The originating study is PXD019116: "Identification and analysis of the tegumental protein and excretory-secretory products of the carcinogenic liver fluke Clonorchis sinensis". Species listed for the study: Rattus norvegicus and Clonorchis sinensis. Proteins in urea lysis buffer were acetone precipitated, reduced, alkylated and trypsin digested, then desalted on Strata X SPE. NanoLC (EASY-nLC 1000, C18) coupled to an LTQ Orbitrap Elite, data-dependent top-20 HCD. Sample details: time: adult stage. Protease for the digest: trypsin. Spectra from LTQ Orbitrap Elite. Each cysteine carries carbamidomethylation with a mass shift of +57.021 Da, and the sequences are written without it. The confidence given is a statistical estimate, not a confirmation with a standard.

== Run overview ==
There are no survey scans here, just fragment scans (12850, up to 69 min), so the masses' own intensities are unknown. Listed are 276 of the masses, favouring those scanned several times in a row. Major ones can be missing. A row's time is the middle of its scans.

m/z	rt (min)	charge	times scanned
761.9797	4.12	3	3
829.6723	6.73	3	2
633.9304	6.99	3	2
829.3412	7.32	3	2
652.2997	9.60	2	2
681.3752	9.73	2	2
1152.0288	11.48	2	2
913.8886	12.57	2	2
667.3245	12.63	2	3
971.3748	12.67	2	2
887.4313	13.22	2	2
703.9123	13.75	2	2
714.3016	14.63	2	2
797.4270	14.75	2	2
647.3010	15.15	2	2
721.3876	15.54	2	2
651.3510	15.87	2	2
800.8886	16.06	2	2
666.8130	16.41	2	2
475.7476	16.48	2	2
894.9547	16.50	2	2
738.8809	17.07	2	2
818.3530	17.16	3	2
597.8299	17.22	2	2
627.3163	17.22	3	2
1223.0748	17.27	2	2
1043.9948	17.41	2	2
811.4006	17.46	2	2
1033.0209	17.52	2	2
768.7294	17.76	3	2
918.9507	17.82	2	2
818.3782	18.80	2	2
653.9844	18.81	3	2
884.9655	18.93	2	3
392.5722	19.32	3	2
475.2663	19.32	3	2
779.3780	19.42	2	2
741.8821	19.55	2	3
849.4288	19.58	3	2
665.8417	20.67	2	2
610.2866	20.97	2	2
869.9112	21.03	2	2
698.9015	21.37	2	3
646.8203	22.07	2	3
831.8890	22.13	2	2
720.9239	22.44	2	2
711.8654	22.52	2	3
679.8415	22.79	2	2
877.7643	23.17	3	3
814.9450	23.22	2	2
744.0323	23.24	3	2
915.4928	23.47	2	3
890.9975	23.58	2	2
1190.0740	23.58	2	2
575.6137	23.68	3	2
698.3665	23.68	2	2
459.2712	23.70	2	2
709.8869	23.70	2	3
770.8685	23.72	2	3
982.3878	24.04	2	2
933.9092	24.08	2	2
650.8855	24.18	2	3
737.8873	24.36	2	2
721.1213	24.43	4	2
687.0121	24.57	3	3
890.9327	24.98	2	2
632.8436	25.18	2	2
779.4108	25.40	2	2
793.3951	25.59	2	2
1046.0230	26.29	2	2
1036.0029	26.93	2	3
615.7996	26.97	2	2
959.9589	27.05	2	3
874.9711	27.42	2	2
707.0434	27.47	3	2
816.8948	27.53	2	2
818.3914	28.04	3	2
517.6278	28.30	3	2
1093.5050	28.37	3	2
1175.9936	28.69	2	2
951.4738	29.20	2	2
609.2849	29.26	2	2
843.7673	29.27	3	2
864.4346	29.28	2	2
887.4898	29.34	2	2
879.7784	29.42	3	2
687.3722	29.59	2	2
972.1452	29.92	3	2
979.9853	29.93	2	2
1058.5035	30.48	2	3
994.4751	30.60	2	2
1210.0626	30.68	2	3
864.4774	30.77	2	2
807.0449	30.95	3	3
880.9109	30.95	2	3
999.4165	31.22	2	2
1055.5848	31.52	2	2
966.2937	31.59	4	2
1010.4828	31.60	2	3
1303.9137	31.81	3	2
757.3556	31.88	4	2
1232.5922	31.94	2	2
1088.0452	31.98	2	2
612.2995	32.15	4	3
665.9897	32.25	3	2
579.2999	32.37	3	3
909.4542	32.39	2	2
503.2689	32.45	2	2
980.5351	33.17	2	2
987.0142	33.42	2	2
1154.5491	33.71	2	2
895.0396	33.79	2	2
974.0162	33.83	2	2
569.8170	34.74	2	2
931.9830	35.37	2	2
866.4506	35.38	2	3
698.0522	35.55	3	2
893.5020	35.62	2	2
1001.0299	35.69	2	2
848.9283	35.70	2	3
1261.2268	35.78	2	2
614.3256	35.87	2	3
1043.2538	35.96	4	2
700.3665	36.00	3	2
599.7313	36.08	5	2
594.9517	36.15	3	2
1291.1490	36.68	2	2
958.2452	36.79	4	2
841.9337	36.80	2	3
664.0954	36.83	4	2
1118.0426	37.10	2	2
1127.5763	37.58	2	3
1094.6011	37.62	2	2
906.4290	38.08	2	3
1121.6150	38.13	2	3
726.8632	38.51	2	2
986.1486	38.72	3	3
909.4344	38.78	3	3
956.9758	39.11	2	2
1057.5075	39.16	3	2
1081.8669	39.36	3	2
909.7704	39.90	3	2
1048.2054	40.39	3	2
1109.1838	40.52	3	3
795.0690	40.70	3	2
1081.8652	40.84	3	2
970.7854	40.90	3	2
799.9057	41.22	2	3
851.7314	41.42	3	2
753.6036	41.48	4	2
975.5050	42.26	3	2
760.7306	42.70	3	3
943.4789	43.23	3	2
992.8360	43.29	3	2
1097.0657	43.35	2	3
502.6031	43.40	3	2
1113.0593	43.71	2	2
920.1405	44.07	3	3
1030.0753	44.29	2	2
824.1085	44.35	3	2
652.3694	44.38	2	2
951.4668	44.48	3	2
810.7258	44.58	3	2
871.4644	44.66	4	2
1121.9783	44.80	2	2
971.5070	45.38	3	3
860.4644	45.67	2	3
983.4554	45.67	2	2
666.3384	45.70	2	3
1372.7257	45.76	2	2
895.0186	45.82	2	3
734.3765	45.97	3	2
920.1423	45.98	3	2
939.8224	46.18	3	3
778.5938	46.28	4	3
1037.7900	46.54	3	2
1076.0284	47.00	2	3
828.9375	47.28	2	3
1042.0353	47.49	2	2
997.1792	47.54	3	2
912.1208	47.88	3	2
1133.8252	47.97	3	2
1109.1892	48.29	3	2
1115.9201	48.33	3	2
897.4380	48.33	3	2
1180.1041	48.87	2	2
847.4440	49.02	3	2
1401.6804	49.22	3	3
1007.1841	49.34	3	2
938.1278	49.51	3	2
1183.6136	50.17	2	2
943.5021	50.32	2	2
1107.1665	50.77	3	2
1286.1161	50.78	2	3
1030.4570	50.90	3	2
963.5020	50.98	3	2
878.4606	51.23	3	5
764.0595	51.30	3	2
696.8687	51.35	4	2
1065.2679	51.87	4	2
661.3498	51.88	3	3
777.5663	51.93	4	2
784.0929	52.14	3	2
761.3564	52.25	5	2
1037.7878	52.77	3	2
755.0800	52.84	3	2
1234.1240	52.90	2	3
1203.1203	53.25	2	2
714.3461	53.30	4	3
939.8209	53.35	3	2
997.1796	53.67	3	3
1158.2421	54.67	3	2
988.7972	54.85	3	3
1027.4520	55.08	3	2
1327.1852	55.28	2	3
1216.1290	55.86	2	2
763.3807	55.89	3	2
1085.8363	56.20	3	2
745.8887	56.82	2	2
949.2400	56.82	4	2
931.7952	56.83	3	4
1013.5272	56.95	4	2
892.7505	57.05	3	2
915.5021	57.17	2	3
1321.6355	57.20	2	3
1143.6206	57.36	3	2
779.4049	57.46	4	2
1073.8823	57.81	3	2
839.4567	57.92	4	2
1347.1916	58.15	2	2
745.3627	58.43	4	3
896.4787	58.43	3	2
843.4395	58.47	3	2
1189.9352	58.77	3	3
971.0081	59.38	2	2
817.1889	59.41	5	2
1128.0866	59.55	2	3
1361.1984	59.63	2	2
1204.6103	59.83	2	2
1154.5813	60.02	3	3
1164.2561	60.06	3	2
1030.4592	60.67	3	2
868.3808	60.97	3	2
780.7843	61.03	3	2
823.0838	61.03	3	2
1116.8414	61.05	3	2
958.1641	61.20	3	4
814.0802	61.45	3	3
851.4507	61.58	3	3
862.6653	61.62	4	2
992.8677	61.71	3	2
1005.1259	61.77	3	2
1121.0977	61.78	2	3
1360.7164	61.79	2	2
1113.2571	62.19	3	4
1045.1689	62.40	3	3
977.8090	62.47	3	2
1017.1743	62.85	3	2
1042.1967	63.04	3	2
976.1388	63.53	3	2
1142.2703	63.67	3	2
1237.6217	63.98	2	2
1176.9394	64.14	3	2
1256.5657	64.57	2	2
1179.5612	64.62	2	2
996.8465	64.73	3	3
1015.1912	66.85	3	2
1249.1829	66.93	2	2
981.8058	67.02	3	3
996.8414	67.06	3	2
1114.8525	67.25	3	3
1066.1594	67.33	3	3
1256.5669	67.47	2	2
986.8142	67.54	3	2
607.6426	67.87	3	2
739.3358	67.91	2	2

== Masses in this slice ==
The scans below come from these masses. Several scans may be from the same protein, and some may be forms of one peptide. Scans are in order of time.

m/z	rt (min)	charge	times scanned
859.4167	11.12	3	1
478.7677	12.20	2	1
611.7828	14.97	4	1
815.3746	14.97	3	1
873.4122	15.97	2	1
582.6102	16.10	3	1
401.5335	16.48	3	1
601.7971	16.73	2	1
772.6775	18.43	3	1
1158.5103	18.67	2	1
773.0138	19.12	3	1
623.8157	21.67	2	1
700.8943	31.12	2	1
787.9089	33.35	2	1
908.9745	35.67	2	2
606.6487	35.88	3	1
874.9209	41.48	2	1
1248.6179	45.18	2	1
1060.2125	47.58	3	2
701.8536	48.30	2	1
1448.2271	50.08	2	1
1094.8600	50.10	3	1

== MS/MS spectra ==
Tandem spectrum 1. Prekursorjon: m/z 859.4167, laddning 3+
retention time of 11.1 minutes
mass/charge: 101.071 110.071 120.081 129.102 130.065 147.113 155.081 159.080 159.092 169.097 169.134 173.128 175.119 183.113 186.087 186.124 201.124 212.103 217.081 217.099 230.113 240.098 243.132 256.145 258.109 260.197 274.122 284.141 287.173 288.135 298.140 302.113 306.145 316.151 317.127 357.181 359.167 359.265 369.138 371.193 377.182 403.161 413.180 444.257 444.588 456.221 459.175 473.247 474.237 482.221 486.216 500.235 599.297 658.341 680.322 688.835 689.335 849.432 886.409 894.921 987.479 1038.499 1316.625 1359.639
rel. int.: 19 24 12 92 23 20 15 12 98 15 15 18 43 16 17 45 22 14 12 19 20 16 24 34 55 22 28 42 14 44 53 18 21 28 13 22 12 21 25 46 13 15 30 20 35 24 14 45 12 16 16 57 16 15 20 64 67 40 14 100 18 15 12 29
What it could be:
1) VTDWTGKPWEPGCGRPAAHPNSR (90%)
Peak assignments: 110.071: imm. H, 159.092: imm. W, 173.128: a2, 175.119: y1, 183.113: b2-18, 201.124: b2, 287.173: int TGK, 298.140: b3-18, 316.151: b3, 359.167: y3-17, 403.161: int TDW, 413.180: int PWE, 456.221: y4-17, 473.247: y4, 680.322: y13-17^2, 688.835: y13^2, 689.335: y13^2 iso1, 849.432: y8, 886.409: y16-17^2, 894.921: y16^2, 987.479: y18^2, 1359.639: y13-17

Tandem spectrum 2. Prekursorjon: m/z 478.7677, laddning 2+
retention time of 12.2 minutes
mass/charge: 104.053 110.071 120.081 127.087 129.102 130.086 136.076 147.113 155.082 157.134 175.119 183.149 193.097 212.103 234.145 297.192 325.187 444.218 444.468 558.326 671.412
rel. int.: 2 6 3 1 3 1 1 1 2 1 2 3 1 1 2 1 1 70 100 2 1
What it could be:
1) MGPLGGPISK (90%)
Peak assignments: 104.053: imm. M, 129.102: y1-18, 130.086: y1-17, 147.113: y1, 234.145: y2, 558.326: y6, 671.412: y7

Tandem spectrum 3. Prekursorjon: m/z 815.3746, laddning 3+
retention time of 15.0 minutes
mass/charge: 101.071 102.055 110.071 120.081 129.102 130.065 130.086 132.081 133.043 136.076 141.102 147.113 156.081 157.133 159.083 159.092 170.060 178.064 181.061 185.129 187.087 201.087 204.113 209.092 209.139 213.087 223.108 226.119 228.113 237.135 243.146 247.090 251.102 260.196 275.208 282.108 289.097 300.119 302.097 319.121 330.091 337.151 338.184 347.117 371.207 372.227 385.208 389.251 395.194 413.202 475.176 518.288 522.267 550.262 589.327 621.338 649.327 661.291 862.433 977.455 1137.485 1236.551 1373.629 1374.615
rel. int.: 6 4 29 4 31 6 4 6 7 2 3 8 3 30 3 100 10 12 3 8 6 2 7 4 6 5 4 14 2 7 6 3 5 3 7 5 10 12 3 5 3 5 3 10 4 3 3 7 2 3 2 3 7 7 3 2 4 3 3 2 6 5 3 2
What it could be:
1) AIWCQPDSIHVCDGSEAENKK (99%)
Peak assignments: 101.071: imm. Q, 102.055: imm. E, 110.071: imm. H, 129.102: y1-18, 130.086: y1-17, 133.043: imm. C(cam), 147.113: y1, 157.133: a2, 159.092: imm. W, 185.129: b2, 201.087: int EA, 209.139: int HV-28, 213.087: int PD, 226.119: int QP, 237.135: int HV, 243.146: int NK, 275.208: y2, 282.108: int PDS-18, 289.097: int CQ, 300.119: int PDS, 319.121: int WC-28, 338.184: int SIH, 347.117: int WC, 371.207: b3, 372.227: y3-17, 389.251: y3, 413.202: int PDSI, 475.176: int WCQ, 518.288: y4, 550.262: int PDSIH, 589.327: y5, 649.327: int PDSIHV, 862.433: y8, 977.455: y9, 1137.485: y10, 1236.551: y11

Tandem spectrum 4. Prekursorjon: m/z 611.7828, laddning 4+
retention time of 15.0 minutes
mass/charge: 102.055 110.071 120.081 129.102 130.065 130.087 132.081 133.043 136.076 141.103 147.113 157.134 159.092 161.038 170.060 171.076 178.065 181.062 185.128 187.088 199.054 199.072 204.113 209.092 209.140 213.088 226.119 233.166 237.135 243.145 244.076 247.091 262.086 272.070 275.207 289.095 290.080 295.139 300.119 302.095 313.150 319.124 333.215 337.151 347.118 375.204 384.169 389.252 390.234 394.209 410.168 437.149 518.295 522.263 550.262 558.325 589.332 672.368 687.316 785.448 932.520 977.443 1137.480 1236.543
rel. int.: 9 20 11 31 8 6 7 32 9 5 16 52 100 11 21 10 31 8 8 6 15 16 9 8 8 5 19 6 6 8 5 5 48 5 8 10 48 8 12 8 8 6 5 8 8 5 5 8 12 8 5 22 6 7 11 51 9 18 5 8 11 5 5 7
Same neutral mass as scan 3, in a different charge state and at about the same time. Shared peaks include scan 3's y1, y2, y3, y4, y5, y9, y10 and y11.
What it could be:
1) AIWCQPDSIHVCDGSEAENKK (99%)
Peak assignments: 102.055: imm. E, 110.071: imm. H, 129.102: y1-18, 130.087: y1-17, 133.043: imm. C(cam), 147.113: y1, 157.134: a2, 159.092: imm. W, 185.128: b2, 275.207: y2, 300.119: int PDS, 389.252: y3, 518.295: y4, 550.262: int PDSIH, 589.332: y5, 687.316: y12^2, 977.443: y9, 1137.480: y10, 1236.543: y11

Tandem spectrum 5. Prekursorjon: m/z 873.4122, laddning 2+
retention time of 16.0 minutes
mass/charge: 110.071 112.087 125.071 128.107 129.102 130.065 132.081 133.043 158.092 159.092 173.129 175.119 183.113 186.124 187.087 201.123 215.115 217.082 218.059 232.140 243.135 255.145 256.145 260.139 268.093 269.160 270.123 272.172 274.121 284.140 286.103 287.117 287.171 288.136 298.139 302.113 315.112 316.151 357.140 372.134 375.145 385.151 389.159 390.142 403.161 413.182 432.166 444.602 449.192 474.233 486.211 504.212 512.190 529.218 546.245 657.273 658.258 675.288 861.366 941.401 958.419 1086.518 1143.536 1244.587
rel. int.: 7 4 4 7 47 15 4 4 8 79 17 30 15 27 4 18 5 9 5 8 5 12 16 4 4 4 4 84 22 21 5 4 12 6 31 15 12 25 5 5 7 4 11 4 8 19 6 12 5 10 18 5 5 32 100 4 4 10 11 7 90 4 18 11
Relative to scan 1, the neutral mass is about 830.42 Da lighter. Recurring here: that scan's b2, b3 and y1.
What it could be:
1) VTDWTGKPWEPGCGR (99%)
Peak assignments: 112.087: imm. R-17, 133.043: imm. C(cam), 158.092: y1-17, 159.092: imm. W, 173.129: a2, 175.119: y1, 183.113: b2-18, 186.124: int GK, 201.123: b2, 215.115: y2-17, 217.082: int TD, 218.059: int GC, 232.140: y2, 256.145: int PW-28, 260.139: int WT-28, 269.160: int TGK-18, 270.123: int WT-18, 274.121: int DW-28, 284.140: int PW, 287.171: int TGK, 288.136: int WT, 298.139: b3-18, 302.113: int DW, 315.112: int PGC, 316.151: b3, 372.134: int PGCG, 375.145: y3-17, 385.151: int TDW-18, 403.161: int TDW, 413.182: int PWE, 432.166: y4-17, 449.192: y4, 504.212: int TDWT, 529.218: y5-17, 546.245: y5, 657.273: y6-18, 658.258: y6-17, 675.288: y6, 861.366: y7, 941.401: y8-17, 958.419: y8, 1086.518: y9, 1143.536: y10, 1244.587: y11

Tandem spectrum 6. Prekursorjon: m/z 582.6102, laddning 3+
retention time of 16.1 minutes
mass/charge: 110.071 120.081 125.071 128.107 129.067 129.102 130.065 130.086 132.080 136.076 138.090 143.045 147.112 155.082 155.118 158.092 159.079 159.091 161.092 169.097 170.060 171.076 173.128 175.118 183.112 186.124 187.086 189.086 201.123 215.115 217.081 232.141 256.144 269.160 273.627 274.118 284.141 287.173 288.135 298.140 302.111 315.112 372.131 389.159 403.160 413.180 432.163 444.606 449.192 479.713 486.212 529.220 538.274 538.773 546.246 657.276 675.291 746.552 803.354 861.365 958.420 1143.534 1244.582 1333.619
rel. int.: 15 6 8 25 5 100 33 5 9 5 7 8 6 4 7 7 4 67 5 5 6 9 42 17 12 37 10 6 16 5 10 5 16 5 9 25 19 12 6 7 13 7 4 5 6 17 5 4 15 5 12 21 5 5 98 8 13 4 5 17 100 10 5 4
The same neutral mass as scan 5, at another charge and at about the same time. Shared peaks include scan 5's y2, y4, y5, y6, y7, y8, y10 and y11.
What it could be:
1) VTDWTGKPWEPGCGR (99%)
Peak assignments: 155.082: int PG, 158.092: y1-17, 159.091: imm. W, 173.128: a2, 175.118: y1, 183.112: b2-18, 186.124: int GK, 189.086: int TD-28, 201.123: b2, 215.115: y2-17, 217.081: int TD, 232.141: y2, 256.144: int PW-28, 269.160: int TGK-18, 273.627: y5^2, 274.118: int DW-28, 284.141: int PW, 287.173: int TGK, 288.135: int WT, 298.140: b3-18, 302.111: int DW, 315.112: int PGC, 372.131: int PGCG, 403.160: int TDW, 413.180: int PWE, 432.163: y4-17, 449.192: y4, 479.713: y8^2, 529.220: y5-17, 546.246: y5, 657.276: y6-18, 675.291: y6, 861.365: y7, 958.420: y8, 1143.534: y10, 1244.582: y11

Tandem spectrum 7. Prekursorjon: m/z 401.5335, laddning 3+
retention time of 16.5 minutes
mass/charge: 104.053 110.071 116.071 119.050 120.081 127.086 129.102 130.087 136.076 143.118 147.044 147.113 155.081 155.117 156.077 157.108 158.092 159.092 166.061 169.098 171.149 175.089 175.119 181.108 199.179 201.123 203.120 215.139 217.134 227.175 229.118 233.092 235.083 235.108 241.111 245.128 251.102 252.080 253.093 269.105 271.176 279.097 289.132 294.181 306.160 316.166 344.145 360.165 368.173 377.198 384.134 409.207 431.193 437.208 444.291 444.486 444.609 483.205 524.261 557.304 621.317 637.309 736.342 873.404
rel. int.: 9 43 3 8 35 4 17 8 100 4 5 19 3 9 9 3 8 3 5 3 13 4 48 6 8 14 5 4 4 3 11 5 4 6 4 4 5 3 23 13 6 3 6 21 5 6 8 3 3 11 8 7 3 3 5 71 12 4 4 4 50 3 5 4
What it could be:
1) VVMHDPFAMR (99%)
Peak assignments: 104.053: imm. M, 110.071: imm. H, 120.081: imm. F, 157.108: y1-18, 158.092: y1-17, 171.149: a2, 175.119: y1, 289.132: y2-17, 306.160: y2, 316.166: int PFA, 360.165: y3-17, 368.173: int VMH, 377.198: y3, 384.134: int MHD, 431.193: int DPFA, 437.208: y7^2, 483.205: int VMHD, 524.261: y4, 621.317: y5, 736.342: y6, 873.404: y7

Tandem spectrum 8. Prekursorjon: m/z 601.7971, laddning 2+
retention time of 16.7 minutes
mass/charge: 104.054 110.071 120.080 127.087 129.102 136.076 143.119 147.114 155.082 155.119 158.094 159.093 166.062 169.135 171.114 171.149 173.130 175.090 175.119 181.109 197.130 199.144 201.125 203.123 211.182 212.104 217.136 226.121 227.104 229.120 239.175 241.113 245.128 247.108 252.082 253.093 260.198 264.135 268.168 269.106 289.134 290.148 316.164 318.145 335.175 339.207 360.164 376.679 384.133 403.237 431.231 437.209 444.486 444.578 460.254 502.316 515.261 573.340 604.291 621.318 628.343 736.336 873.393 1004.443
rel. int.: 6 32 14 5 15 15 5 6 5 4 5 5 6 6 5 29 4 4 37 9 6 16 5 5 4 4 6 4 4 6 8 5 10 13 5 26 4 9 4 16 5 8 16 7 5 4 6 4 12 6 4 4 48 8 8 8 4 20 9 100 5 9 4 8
The same neutral mass as scan 7, at another charge and at about the same time. The peaks in common include that scan's y1, y5, y6 and y7^2.
What it could be:
1) VVMHDPFAMR (99%)
Peak assignments: 104.054: imm. M, 110.071: imm. H, 120.080: imm. F, 158.094: y1-17, 171.149: a2, 175.119: y1, 199.144: b2, 241.113: int MH-28, 245.128: int PF, 253.093: int HD, 269.106: int MH, 289.134: y2-17, 316.164: int PFA, 384.133: int MHD, 437.209: y7^2, 604.291: y5-17, 621.318: y5, 736.336: y6, 1004.443: y8

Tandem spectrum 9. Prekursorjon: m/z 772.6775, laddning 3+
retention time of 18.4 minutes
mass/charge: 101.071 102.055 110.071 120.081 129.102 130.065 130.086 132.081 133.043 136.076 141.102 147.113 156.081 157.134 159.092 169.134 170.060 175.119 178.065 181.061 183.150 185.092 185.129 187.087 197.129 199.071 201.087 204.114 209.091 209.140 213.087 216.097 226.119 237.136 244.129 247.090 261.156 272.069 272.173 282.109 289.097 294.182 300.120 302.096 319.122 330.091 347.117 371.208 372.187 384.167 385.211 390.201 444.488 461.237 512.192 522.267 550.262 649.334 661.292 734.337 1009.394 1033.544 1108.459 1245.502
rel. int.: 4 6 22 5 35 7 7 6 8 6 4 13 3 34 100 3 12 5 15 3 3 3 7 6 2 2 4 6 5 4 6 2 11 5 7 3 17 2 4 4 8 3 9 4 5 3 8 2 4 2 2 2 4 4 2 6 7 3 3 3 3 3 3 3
Against scan 3, this peptide measures about 128.09 Da lighter. The peaks in common include scan 3's b2, b3 and y1. Moved by the same mass: that scan's y3 to 261.156 (y2 here), y4 to 390.201 (y3 here), y5 to 461.237 (y4 here), y8 to 734.337 (y7 here), y10 to 1009.394 (y9 here).
What it could be:
1) AIWCQPDSIHVCDGSEAENK (99%)
Peak assignments: 101.071: imm. Q, 102.055: imm. E, 110.071: imm. H, 129.102: y1-18, 130.086: y1-17, 133.043: imm. C(cam), 147.113: y1, 157.134: a2, 159.092: imm. W, 185.092: int PD-28, 185.129: b2, 187.087: y3-17^2, 201.087: int EA, 209.140: int HV-28, 213.087: int PD, 226.119: int QP, 237.136: int HV, 244.129: y2-17, 261.156: y2, 282.109: int PDS-18, 289.097: int CQ, 300.120: int PDS, 319.122: int WC-28, 347.117: int WC, 371.208: b3, 372.187: y3-18, 390.201: y3, 461.237: y4, 512.192: int HVCD, 550.262: int PDSIH, 649.334: int PDSIHV, 734.337: y7, 1009.394: y9, 1108.459: y10

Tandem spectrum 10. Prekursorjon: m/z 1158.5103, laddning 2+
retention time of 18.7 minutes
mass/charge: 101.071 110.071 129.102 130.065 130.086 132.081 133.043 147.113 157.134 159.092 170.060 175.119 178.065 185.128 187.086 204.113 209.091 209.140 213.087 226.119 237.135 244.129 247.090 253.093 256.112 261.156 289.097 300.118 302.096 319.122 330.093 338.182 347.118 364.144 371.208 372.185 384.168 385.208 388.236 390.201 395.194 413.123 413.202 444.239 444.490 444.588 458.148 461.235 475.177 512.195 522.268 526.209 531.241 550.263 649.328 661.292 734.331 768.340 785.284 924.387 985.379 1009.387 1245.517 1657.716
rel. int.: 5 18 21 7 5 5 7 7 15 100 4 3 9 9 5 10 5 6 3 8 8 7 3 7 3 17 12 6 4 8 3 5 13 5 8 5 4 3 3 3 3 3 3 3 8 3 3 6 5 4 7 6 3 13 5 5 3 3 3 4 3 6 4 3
Same neutral mass as scan 9, in a different charge state and at about the same time. The peaks in common include that scan's b2, b3, y1, y2, y3, y4, y7 and y9.
What it could be:
1) AIWCQPDSIHVCDGSEAENK (99%)
Peak assignments: 101.071: imm. Q, 110.071: imm. H, 129.102: y1-18, 130.086: y1-17, 133.043: imm. C(cam), 147.113: y1, 157.134: a2, 159.092: imm. W, 185.128: b2, 209.140: int HV-28, 213.087: int PD, 226.119: int QP, 237.135: int HV, 244.129: y2-17, 261.156: y2, 289.097: int CQ, 300.118: int PDS, 319.122: int WC-28, 338.182: int SIH, 347.118: int WC, 371.208: b3, 372.185: y3-18, 390.201: y3, 413.202: int PDSI, 461.235: y4, 475.177: int WCQ, 512.195: int HVCD, 531.241: b4, 550.263: int PDSIH, 649.328: int PDSIHV, 734.331: y7, 1009.387: y9, 1245.517: y11, 1657.716: y15

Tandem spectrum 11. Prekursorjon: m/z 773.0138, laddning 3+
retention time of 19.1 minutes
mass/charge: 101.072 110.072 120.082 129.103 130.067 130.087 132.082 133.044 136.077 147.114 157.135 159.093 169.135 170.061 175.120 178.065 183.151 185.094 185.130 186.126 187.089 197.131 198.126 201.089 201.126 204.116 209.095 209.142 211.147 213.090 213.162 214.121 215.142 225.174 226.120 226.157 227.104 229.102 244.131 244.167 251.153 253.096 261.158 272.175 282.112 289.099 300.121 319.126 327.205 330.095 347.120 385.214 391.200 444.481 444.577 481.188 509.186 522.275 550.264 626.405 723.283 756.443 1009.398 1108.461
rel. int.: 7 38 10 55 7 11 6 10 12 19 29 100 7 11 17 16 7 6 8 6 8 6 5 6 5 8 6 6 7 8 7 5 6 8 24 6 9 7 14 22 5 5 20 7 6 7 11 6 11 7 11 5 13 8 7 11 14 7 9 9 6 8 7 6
What it could be:
1) AIWCQPDSIHVCDGSEAENK with an M+1 precursor (85%)
Peak assignments: 101.072: imm. Q, 110.072: imm. H, 129.103: y1-18, 130.087: y1-17, 133.044: imm. C(cam), 147.114: y1, 157.135: a2, 159.093: imm. W, 185.130: b2, 187.089: y3-17^2, 244.131: y2-17, 261.158: y2, 282.112: int PDS-18, 300.121: int PDS, 550.264: int PDSIH, 1009.398: y9, 1108.461: y10

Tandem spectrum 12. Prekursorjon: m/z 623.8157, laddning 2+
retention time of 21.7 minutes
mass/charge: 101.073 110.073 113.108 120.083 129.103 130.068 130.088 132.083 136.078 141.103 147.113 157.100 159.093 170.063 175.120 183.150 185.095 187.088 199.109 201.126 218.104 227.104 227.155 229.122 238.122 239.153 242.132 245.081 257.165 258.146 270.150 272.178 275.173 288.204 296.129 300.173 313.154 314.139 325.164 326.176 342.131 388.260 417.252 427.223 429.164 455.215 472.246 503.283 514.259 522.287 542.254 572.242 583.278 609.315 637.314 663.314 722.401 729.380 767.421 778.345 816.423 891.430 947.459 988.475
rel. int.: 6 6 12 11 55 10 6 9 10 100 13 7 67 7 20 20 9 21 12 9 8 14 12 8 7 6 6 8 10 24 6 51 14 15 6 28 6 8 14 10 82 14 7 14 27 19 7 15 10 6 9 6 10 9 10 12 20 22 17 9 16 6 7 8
What it could be:
1) IWMSPEDLQK (99%)
Peak assignments: 101.073: imm. Q, 129.103: y1-18, 130.088: y1-17, 147.113: y1, 159.093: imm. W, 258.146: y2-17, 272.178: a2, 275.173: y2, 296.129: int SPE-18, 300.173: b2, 314.139: int SPE, 342.131: int PED, 388.260: y3, 429.164: int SPED, 455.215: int PEDL, 503.283: y4, 583.278: int PEDLQ, 729.380: y6, 816.423: y7, 947.459: y8

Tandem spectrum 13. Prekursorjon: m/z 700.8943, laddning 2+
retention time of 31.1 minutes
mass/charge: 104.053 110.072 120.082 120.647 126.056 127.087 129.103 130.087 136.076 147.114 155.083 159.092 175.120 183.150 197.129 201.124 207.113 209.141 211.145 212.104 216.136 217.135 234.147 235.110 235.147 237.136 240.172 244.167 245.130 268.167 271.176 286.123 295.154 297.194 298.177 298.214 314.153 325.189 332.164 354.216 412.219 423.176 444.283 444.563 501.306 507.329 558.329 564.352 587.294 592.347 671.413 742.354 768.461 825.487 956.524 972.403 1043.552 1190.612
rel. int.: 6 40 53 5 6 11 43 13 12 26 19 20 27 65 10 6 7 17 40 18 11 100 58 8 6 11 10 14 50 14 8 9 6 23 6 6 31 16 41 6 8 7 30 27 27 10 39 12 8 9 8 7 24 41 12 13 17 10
Against scan 2, this peptide measures about 444.25 Da heavier. The peaks in common include that scan's y1, y2, y6 and y7.
What it could be:
1) IPFSMGPLGGPISK (99%)
Peak assignments: 104.053: imm. M, 120.082: imm. F, 127.087: int GP-28, 129.103: y1-18, 130.087: y1-17, 147.114: y1, 155.083: int GP, 183.150: a2, 201.124: int IS, 207.113: int FS-28, 211.145: b2, 212.104: int GGP, 216.136: y2-18, 217.135: int PF-28, 234.147: y2, 235.110: int FS, 245.130: int PF, 268.167: int GPL, 286.123: int MGP, 298.177: int PIS, 314.153: int PFS-18, 325.189: int GPLG, 332.164: int PFS, 444.283: y4, 501.306: y5, 558.329: y6, 671.413: y7, 768.461: y8, 825.487: y9, 956.524: y10, 1043.552: y11, 1190.612: y12

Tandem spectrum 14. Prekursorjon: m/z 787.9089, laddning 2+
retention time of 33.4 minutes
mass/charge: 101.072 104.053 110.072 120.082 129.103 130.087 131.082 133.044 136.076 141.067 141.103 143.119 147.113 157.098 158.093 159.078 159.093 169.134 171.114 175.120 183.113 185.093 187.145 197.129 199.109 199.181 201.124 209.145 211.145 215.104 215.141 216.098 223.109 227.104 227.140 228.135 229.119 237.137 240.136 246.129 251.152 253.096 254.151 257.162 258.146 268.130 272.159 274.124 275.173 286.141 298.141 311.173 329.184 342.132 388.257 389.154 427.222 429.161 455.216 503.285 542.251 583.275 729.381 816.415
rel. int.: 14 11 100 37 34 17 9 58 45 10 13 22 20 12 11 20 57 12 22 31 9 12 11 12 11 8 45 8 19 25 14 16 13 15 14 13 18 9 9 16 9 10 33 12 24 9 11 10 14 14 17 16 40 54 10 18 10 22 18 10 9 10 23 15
Compared with scan 12, this peptide measures about 328.19 Da heavier. Shared peaks include that scan's y1, y2, y3, y4, y6 and y7.
What it could be:
1) GTLGIWMSPEDLQK (99%)
Peak assignments: 101.072: imm. Q, 104.053: imm. M, 129.103: y1-18, 130.087: y1-17, 131.082: a2, 141.067: b2-18, 147.113: y1, 159.078: b2, 159.093: imm. W, 254.151: b3-18, 257.162: y2-18, 258.146: y2-17, 272.159: b3, 275.173: y2, 311.173: b4-18, 329.184: b4, 342.132: int PED, 388.257: y3, 429.161: int SPED, 455.216: int PEDL, 503.285: y4, 583.275: int PEDLQ, 729.381: y6, 816.415: y7

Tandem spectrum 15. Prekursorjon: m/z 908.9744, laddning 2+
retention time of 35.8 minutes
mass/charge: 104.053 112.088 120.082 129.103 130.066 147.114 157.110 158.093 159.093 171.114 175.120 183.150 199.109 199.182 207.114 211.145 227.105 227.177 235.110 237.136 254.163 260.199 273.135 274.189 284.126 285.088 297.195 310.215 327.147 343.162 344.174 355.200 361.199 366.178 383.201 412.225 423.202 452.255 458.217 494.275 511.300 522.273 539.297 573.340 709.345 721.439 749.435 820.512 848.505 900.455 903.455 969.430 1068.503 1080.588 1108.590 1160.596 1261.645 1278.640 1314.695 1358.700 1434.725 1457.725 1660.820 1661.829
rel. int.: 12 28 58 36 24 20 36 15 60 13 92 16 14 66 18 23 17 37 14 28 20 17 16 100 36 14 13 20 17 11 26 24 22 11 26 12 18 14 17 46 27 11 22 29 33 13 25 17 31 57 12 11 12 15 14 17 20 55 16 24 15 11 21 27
What it could be:
1) RPEGVPLVMESFNWR (99%)
Peak assignments: 104.053: imm. M, 112.088: imm. R-17, 120.082: imm. F, 157.110: y1-18, 158.093: y1-17, 159.093: imm. W, 175.120: y1, 183.150: int PL-28, 199.109: int PE-28, 207.114: int SF-28, 211.145: int PL, 227.105: int PE, 235.110: int SF, 237.136: b2-17, 254.163: b2, 284.126: int PEG, 310.215: int VPL, 344.174: y2-17, 361.199: y2, 366.178: b3-17, 383.201: b3, 423.202: b4-17, 458.217: y3-17, 511.300: a5, 522.273: b5-17, 539.297: b5, 709.345: y5, 721.439: a7, 749.435: b7, 820.512: a8, 848.505: b8, 900.455: precursor-17^2, 969.430: y7, 1068.503: y8, 1080.588: a10, 1108.590: b10, 1278.640: y10, 1434.725: y12, 1660.820: y14, 1661.829: y14 iso1

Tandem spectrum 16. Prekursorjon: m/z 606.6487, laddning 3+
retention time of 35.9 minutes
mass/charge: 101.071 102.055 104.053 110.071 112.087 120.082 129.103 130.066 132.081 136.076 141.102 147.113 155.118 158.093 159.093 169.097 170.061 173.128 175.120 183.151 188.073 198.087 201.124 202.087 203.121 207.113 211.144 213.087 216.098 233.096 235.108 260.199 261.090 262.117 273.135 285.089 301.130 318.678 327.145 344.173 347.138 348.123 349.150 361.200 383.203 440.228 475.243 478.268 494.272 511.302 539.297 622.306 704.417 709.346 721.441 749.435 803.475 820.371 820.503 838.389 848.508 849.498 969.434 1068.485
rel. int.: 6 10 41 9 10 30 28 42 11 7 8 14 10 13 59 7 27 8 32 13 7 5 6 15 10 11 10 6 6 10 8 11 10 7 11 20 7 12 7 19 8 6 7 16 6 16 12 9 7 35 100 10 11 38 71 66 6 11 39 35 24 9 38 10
What it could be:
1) RPEGVPLVMESFNWR with an M+1 precursor (99%)
Peak assignments: 102.055: imm. E, 104.053: imm. M, 112.087: imm. R-17, 120.082: imm. F, 158.093: y1-17, 159.093: imm. W, 175.120: y1, 183.151: int PL-28, 207.113: int SF-28, 211.144: int PL, 233.096: int ME-28, 235.108: int SF, 261.090: int ME, 273.135: int NW-28, 301.130: int NW, 318.678: b6^2, 344.173: y2-17, 348.123: int MES, 349.150: int SFN, 361.200: y2, 383.203: b3, 440.228: b4, 475.243: y3, 511.302: a5, 539.297: b5, 709.346: y5, 721.441: a7, 749.435: b7, 820.371: y6-18, 820.503: a8, 838.389: y6, 848.508: b8, 969.434: y7

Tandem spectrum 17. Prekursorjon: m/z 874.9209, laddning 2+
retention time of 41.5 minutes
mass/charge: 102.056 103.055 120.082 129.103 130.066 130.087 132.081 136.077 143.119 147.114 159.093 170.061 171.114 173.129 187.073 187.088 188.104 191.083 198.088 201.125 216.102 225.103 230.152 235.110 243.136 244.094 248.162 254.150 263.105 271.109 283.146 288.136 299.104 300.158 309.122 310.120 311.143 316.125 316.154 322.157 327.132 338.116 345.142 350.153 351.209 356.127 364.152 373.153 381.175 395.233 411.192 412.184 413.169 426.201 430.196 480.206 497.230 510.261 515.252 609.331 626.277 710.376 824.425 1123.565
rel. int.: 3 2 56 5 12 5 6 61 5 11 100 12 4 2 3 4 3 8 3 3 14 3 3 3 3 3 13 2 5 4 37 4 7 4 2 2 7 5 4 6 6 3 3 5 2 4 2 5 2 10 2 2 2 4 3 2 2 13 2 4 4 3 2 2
What it could be:
1) FYWEGLENTVDFTK (99%)
Peak assignments: 102.056: imm. E, 120.082: imm. F, 129.103: y1-18, 130.087: y1-17, 136.077: imm. Y, 143.119: int GL-28, 147.114: y1, 159.093: imm. W, 171.114: int GL, 173.129: int TV-28, 187.073: int EG, 188.104: int NT-28, 198.088: int NT-18, 201.125: int TV, 216.102: int NT, 230.152: y2-18, 235.110: int DF-28, 243.136: int LE, 244.094: int EN, 248.162: y2, 263.105: int DF, 283.146: a2, 300.158: int EGL, 311.143: b2, 316.154: int TVD, 322.157: int YW-28, 327.132: int ENT-18, 345.142: int ENT, 350.153: int YW, 364.152: int DFT, 373.153: int WEG, 395.233: y3, 430.196: int NTVD, 497.230: b3, 510.261: y4, 609.331: y5, 626.277: b4, 710.376: y6, 824.425: y7, 1123.565: y10

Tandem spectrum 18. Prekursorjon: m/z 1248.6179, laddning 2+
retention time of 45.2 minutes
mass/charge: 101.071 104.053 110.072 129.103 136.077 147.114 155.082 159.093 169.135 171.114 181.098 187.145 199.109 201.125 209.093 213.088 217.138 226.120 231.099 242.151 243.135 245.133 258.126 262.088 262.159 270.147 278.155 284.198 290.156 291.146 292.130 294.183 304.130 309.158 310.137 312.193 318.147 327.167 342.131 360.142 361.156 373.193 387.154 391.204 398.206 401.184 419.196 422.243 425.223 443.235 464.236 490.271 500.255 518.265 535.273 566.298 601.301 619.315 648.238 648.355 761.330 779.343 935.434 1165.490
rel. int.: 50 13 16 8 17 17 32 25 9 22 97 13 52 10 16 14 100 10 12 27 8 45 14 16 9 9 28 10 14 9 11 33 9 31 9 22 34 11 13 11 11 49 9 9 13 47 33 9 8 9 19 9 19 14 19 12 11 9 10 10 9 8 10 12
What it could be:
1) MLQPTIPGYTVTCVGDDIAWMK (90%)
Peak assignments: 101.071: imm. Q, 104.053: imm. M, 129.103: y1-18, 136.077: imm. Y, 147.114: y1, 159.093: imm. W, 217.138: a2, 245.133: b2, 278.155: y2, 294.183: int PTI-18, 309.158: int QPT-18, 312.193: int PTI, 318.147: int PGY, 327.167: int QPT, 361.156: int VTC, 373.193: b3, 387.154: int VGDD, 419.196: int PGYT, 464.236: y3, 518.265: int PGYTV, 535.273: y4, 619.315: int PGYTVT, 648.355: y5, 935.434: y8

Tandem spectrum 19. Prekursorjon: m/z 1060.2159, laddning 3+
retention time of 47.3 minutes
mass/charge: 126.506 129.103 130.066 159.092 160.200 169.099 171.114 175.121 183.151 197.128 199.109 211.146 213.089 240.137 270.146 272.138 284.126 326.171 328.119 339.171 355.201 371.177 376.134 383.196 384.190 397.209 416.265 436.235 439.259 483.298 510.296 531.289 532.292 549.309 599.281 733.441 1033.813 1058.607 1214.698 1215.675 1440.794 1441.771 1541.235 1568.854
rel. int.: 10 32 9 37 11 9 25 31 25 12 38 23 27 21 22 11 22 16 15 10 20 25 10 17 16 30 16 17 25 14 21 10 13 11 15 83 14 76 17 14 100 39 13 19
What it could be:
1) TPASQCPIIDPDWEKPEGVPIDAIIFGGR (90%)
Peak assignments: 159.092: imm. W, 169.099: int PA, 171.114: a2, 175.121: y1, 183.151: int PI-28, 197.128: int VP, 199.109: b2, 211.146: int PI, 213.089: int DP, 270.146: b3, 272.138: y3-17, 284.126: int PEG, 326.171: int IDP, 328.119: int DPD, 339.171: b4-18, 355.201: int EKP, 371.177: int CPI, 376.134: int SQC, 383.196: int PEGV, 384.190: int PASQ, 397.209: int PIDA, 436.235: y4, 439.259: int PIID, 510.296: int PIDAI, 532.292: y5-17, 733.441: y7, 1058.607: y10, 1214.698: y12, 1440.794: y14

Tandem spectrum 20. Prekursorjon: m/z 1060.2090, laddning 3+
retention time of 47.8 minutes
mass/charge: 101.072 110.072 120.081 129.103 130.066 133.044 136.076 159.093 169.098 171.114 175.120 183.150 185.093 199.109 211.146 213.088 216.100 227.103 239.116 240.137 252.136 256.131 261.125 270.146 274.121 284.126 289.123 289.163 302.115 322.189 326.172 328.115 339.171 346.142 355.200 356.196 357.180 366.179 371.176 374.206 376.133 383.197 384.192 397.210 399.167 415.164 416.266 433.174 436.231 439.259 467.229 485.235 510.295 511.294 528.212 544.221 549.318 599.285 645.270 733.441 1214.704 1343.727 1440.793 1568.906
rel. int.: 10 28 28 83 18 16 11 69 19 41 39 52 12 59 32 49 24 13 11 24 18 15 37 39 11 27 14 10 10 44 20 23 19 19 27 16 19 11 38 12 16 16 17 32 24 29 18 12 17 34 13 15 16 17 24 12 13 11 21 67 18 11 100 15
The same precursor as scan 19 and at about the same time. Shared peaks include that scan's b2, b3, y1, y4, y7, y12 and y14.
What it could be:
1) TPASQCPIIDPDWEKPEGVPIDAIIFGGR (99%)
Peak assignments: 101.072: imm. Q, 120.081: imm. F, 133.044: imm. C(cam), 159.093: imm. W, 171.114: a2, 175.120: y1, 199.109: b2, 252.136: b3-18, 256.131: int PAS, 270.146: b3, 284.126: int PEG, 289.163: y3, 326.172: int IDP, 328.115: int DPD, 339.171: b4-18, 355.200: int EKP, 357.180: b4, 371.176: int CPI, 376.133: int SQC, 383.197: int PEGV, 384.192: int PASQ, 397.210: int PIDA, 399.167: int PDW, 436.231: y4, 439.259: int PIID, 467.229: b5-18, 485.235: b5, 510.295: int PIDAI, 528.212: int PDWE, 544.221: int PASQC, 549.318: y5, 645.270: b6, 733.441: y7, 1214.704: y12, 1343.727: y13, 1440.793: y14, 1568.906: y15

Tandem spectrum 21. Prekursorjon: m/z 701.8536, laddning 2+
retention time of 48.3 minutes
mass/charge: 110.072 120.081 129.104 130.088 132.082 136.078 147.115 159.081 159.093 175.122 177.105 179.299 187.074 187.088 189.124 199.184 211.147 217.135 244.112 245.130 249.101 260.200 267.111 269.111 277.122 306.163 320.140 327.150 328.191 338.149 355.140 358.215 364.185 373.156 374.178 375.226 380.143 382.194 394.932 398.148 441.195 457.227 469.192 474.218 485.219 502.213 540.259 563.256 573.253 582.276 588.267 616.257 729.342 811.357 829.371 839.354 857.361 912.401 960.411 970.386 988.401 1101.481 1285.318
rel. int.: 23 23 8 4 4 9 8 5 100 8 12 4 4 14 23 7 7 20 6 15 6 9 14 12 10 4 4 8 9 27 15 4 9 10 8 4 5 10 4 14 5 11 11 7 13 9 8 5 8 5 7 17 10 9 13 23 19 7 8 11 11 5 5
What it could be:
1) EGWFAEHMLILG (99%)
Peak assignments: 110.072: imm. H, 120.081: imm. F, 159.093: imm. W, 187.074: b2, 189.124: y2, 338.149: int AEH, 355.140: b3-18, 358.215: int MLI, 373.156: b3, 380.143: int EHM-18, 382.194: int HML, 398.148: int EHM, 469.192: int AEHM, 485.219: int FAEH, 502.213: b4-18, 573.253: b5-18, 829.371: a7, 839.354: b7-18, 857.361: b7, 960.411: a8, 970.386: b8-18, 988.401: b8, 1101.481: b9

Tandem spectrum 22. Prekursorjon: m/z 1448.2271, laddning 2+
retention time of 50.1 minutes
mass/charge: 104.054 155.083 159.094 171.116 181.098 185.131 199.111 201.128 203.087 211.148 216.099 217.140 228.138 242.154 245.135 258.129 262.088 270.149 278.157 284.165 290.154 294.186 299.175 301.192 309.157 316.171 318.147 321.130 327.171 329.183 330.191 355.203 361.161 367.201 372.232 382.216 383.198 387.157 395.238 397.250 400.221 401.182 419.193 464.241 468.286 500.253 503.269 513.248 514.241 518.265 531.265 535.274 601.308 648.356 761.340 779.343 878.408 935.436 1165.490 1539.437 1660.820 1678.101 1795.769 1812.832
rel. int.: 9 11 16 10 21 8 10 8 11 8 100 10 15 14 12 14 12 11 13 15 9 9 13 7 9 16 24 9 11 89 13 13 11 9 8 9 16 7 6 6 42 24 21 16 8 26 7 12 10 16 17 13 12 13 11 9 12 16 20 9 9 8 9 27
Against scan 18, this peptide measures about 399.22 Da heavier. The peaks in common include that scan's y2, y3, y4, y5 and y8.
What it could be:
1) TNLAMLQPTIPGYTVTCVGDDIAWMK (90%)
Peak assignments: 104.054: imm. M, 155.083: int PG, 159.094: imm. W, 171.116: int PT-28, 181.098: int PT-18, 185.131: int LA, 199.111: int PT, 203.087: int AM, 216.099: b2, 217.140: int ML-28, 228.138: int NL, 242.154: int LQ, 245.135: int ML, 262.088: int TC, 278.157: y2, 299.175: int NLA, 301.192: a3, 309.157: int QPT-18, 316.171: int LAM, 318.147: int PGY, 327.171: int QPT, 329.183: b3, 382.216: b4-18, 383.198: b4-17, 400.221: b4, 419.193: int PGYT, 464.241: y3, 503.269: a5, 513.248: b5-18, 514.241: b5-17, 518.265: int PGYTV, 531.265: b5, 535.274: y4, 648.356: y5, 878.408: y7, 935.436: y8, 1812.832: y16

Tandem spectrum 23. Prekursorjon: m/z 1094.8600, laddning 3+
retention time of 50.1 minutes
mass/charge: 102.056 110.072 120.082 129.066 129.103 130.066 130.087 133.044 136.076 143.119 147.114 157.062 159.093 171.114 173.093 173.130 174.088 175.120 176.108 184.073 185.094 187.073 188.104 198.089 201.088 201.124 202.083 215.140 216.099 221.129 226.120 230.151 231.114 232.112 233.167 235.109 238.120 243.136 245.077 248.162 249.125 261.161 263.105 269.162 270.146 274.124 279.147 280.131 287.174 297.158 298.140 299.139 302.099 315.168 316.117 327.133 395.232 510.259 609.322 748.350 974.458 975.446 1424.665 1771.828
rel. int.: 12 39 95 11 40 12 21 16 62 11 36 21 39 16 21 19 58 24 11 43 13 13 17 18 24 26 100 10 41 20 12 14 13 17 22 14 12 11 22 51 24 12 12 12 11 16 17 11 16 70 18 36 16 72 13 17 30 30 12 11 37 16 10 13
Against scan 17, the neutral mass is about 1533.73 Da heavier. Shared peaks include that scan's y1, y2, y3, y4 and y5.
What it could be:
1) NSIFTNTAELDDGRFYWEGLENTVDFTK (90%)
Peak assignments: 102.056: imm. E, 120.082: imm. F, 129.103: y1-18, 130.087: y1-17, 136.076: imm. Y, 143.119: int GL-28, 147.114: y1, 159.093: imm. W, 171.114: int GL, 173.093: int TA, 173.130: int SI-28, 174.088: a2, 184.073: b2-18, 187.073: int EG, 188.104: int TN-28, 198.089: int TN-18, 201.088: int AE, 201.124: int SI, 202.083: b2, 215.140: int EL-28, 216.099: int TN, 221.129: int FT-28, 230.151: y2-18, 231.114: int FT-18, 233.167: int IF-28, 235.109: int DF-28, 243.136: int EL, 248.162: y2, 249.125: int FT, 261.161: int IF, 263.105: int DF, 287.174: a3, 297.158: b3-18, 298.140: b3-17, 315.168: b3, 395.232: y3, 510.259: y4, 609.322: y5

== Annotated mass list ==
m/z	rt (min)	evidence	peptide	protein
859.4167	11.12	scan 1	VTDWTGKPWEPGCGRPAAHPNSR	phosphoenolpyruvate carboxykinase (GTP) (H2KQ97)
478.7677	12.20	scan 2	MGPLGGPISK	phosphoenolpyruvate carboxykinase (GTP) (H2KQ97)
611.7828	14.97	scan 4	AIWCQPDSIHVCDGSEAENKK	phosphoenolpyruvate carboxykinase (GTP) (H2KQ97)
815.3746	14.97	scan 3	AIWCQPDSIHVCDGSEAENKK	phosphoenolpyruvate carboxykinase (GTP) (H2KQ97)
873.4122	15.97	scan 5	VTDWTGKPWEPGCGR	phosphoenolpyruvate carboxykinase (GTP) (H2KQ97)
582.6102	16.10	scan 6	VTDWTGKPWEPGCGR	phosphoenolpyruvate carboxykinase (GTP) (H2KQ97)
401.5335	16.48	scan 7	VVMHDPFAMR	phosphoenolpyruvate carboxykinase (GTP) (H2KQ97)
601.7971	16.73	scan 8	VVMHDPFAMR	phosphoenolpyruvate carboxykinase (GTP) (H2KQ97)
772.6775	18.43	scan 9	AIWCQPDSIHVCDGSEAENK	phosphoenolpyruvate carboxykinase (GTP) (H2KQ97)
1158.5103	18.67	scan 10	AIWCQPDSIHVCDGSEAENK	phosphoenolpyruvate carboxykinase (GTP) (H2KQ97)
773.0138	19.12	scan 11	AIWCQPDSIHVCDGSEAENK with an M+1 precursor	phosphoenolpyruvate carboxykinase (GTP) (H2KQ97)
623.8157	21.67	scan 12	IWMSPEDLQK	phosphoenolpyruvate carboxykinase (GTP) (H2KQ97)
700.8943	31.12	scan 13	IPFSMGPLGGPISK	phosphoenolpyruvate carboxykinase (GTP) (H2KQ97)
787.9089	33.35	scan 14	GTLGIWMSPEDLQK	phosphoenolpyruvate carboxykinase (GTP) (H2KQ97)
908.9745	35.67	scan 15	RPEGVPLVMESFNWR	phosphoenolpyruvate carboxykinase (GTP) (H2KQ97)
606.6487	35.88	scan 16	RPEGVPLVMESFNWR with an M+1 precursor	phosphoenolpyruvate carboxykinase (GTP) (H2KQ97)
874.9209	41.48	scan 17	FYWEGLENTVDFTK	phosphoenolpyruvate carboxykinase (GTP) (H2KQ97)
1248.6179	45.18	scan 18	MLQPTIPGYTVTCVGDDIAWMK	phosphoenolpyruvate carboxykinase (GTP) (H2KQ97)
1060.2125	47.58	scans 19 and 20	TPASQCPIIDPDWEKPEGVPIDAIIFGGR	phosphoenolpyruvate carboxykinase (GTP) (H2KQ97)
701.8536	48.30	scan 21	EGWFAEHMLILG	phosphoenolpyruvate carboxykinase (GTP) (H2KQ97)
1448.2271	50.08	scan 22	TNLAMLQPTIPGYTVTCVGDDIAWMK	phosphoenolpyruvate carboxykinase (GTP) (H2KQ97)
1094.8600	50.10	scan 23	NSIFTNTAELDDGRFYWEGLENTVDFTK	phosphoenolpyruvate carboxykinase (GTP) (H2KQ97)

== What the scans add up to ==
- Scans 1, 2, 3, 4, 5, 6, 7, 8, 9, 10, 11, 12, 13, 14, 15, 16, 17, 18, 19, 20, 21, 22 and 23: 16 peptides of phosphoenolpyruvate carboxykinase (GTP) (CLF_103490, H2KQ97). These scans cover residues 26-46, 103-116, 134-147, 252-263, 285-310, 348-375, 378-400, 403-446 and 469-478 of its 618 residues.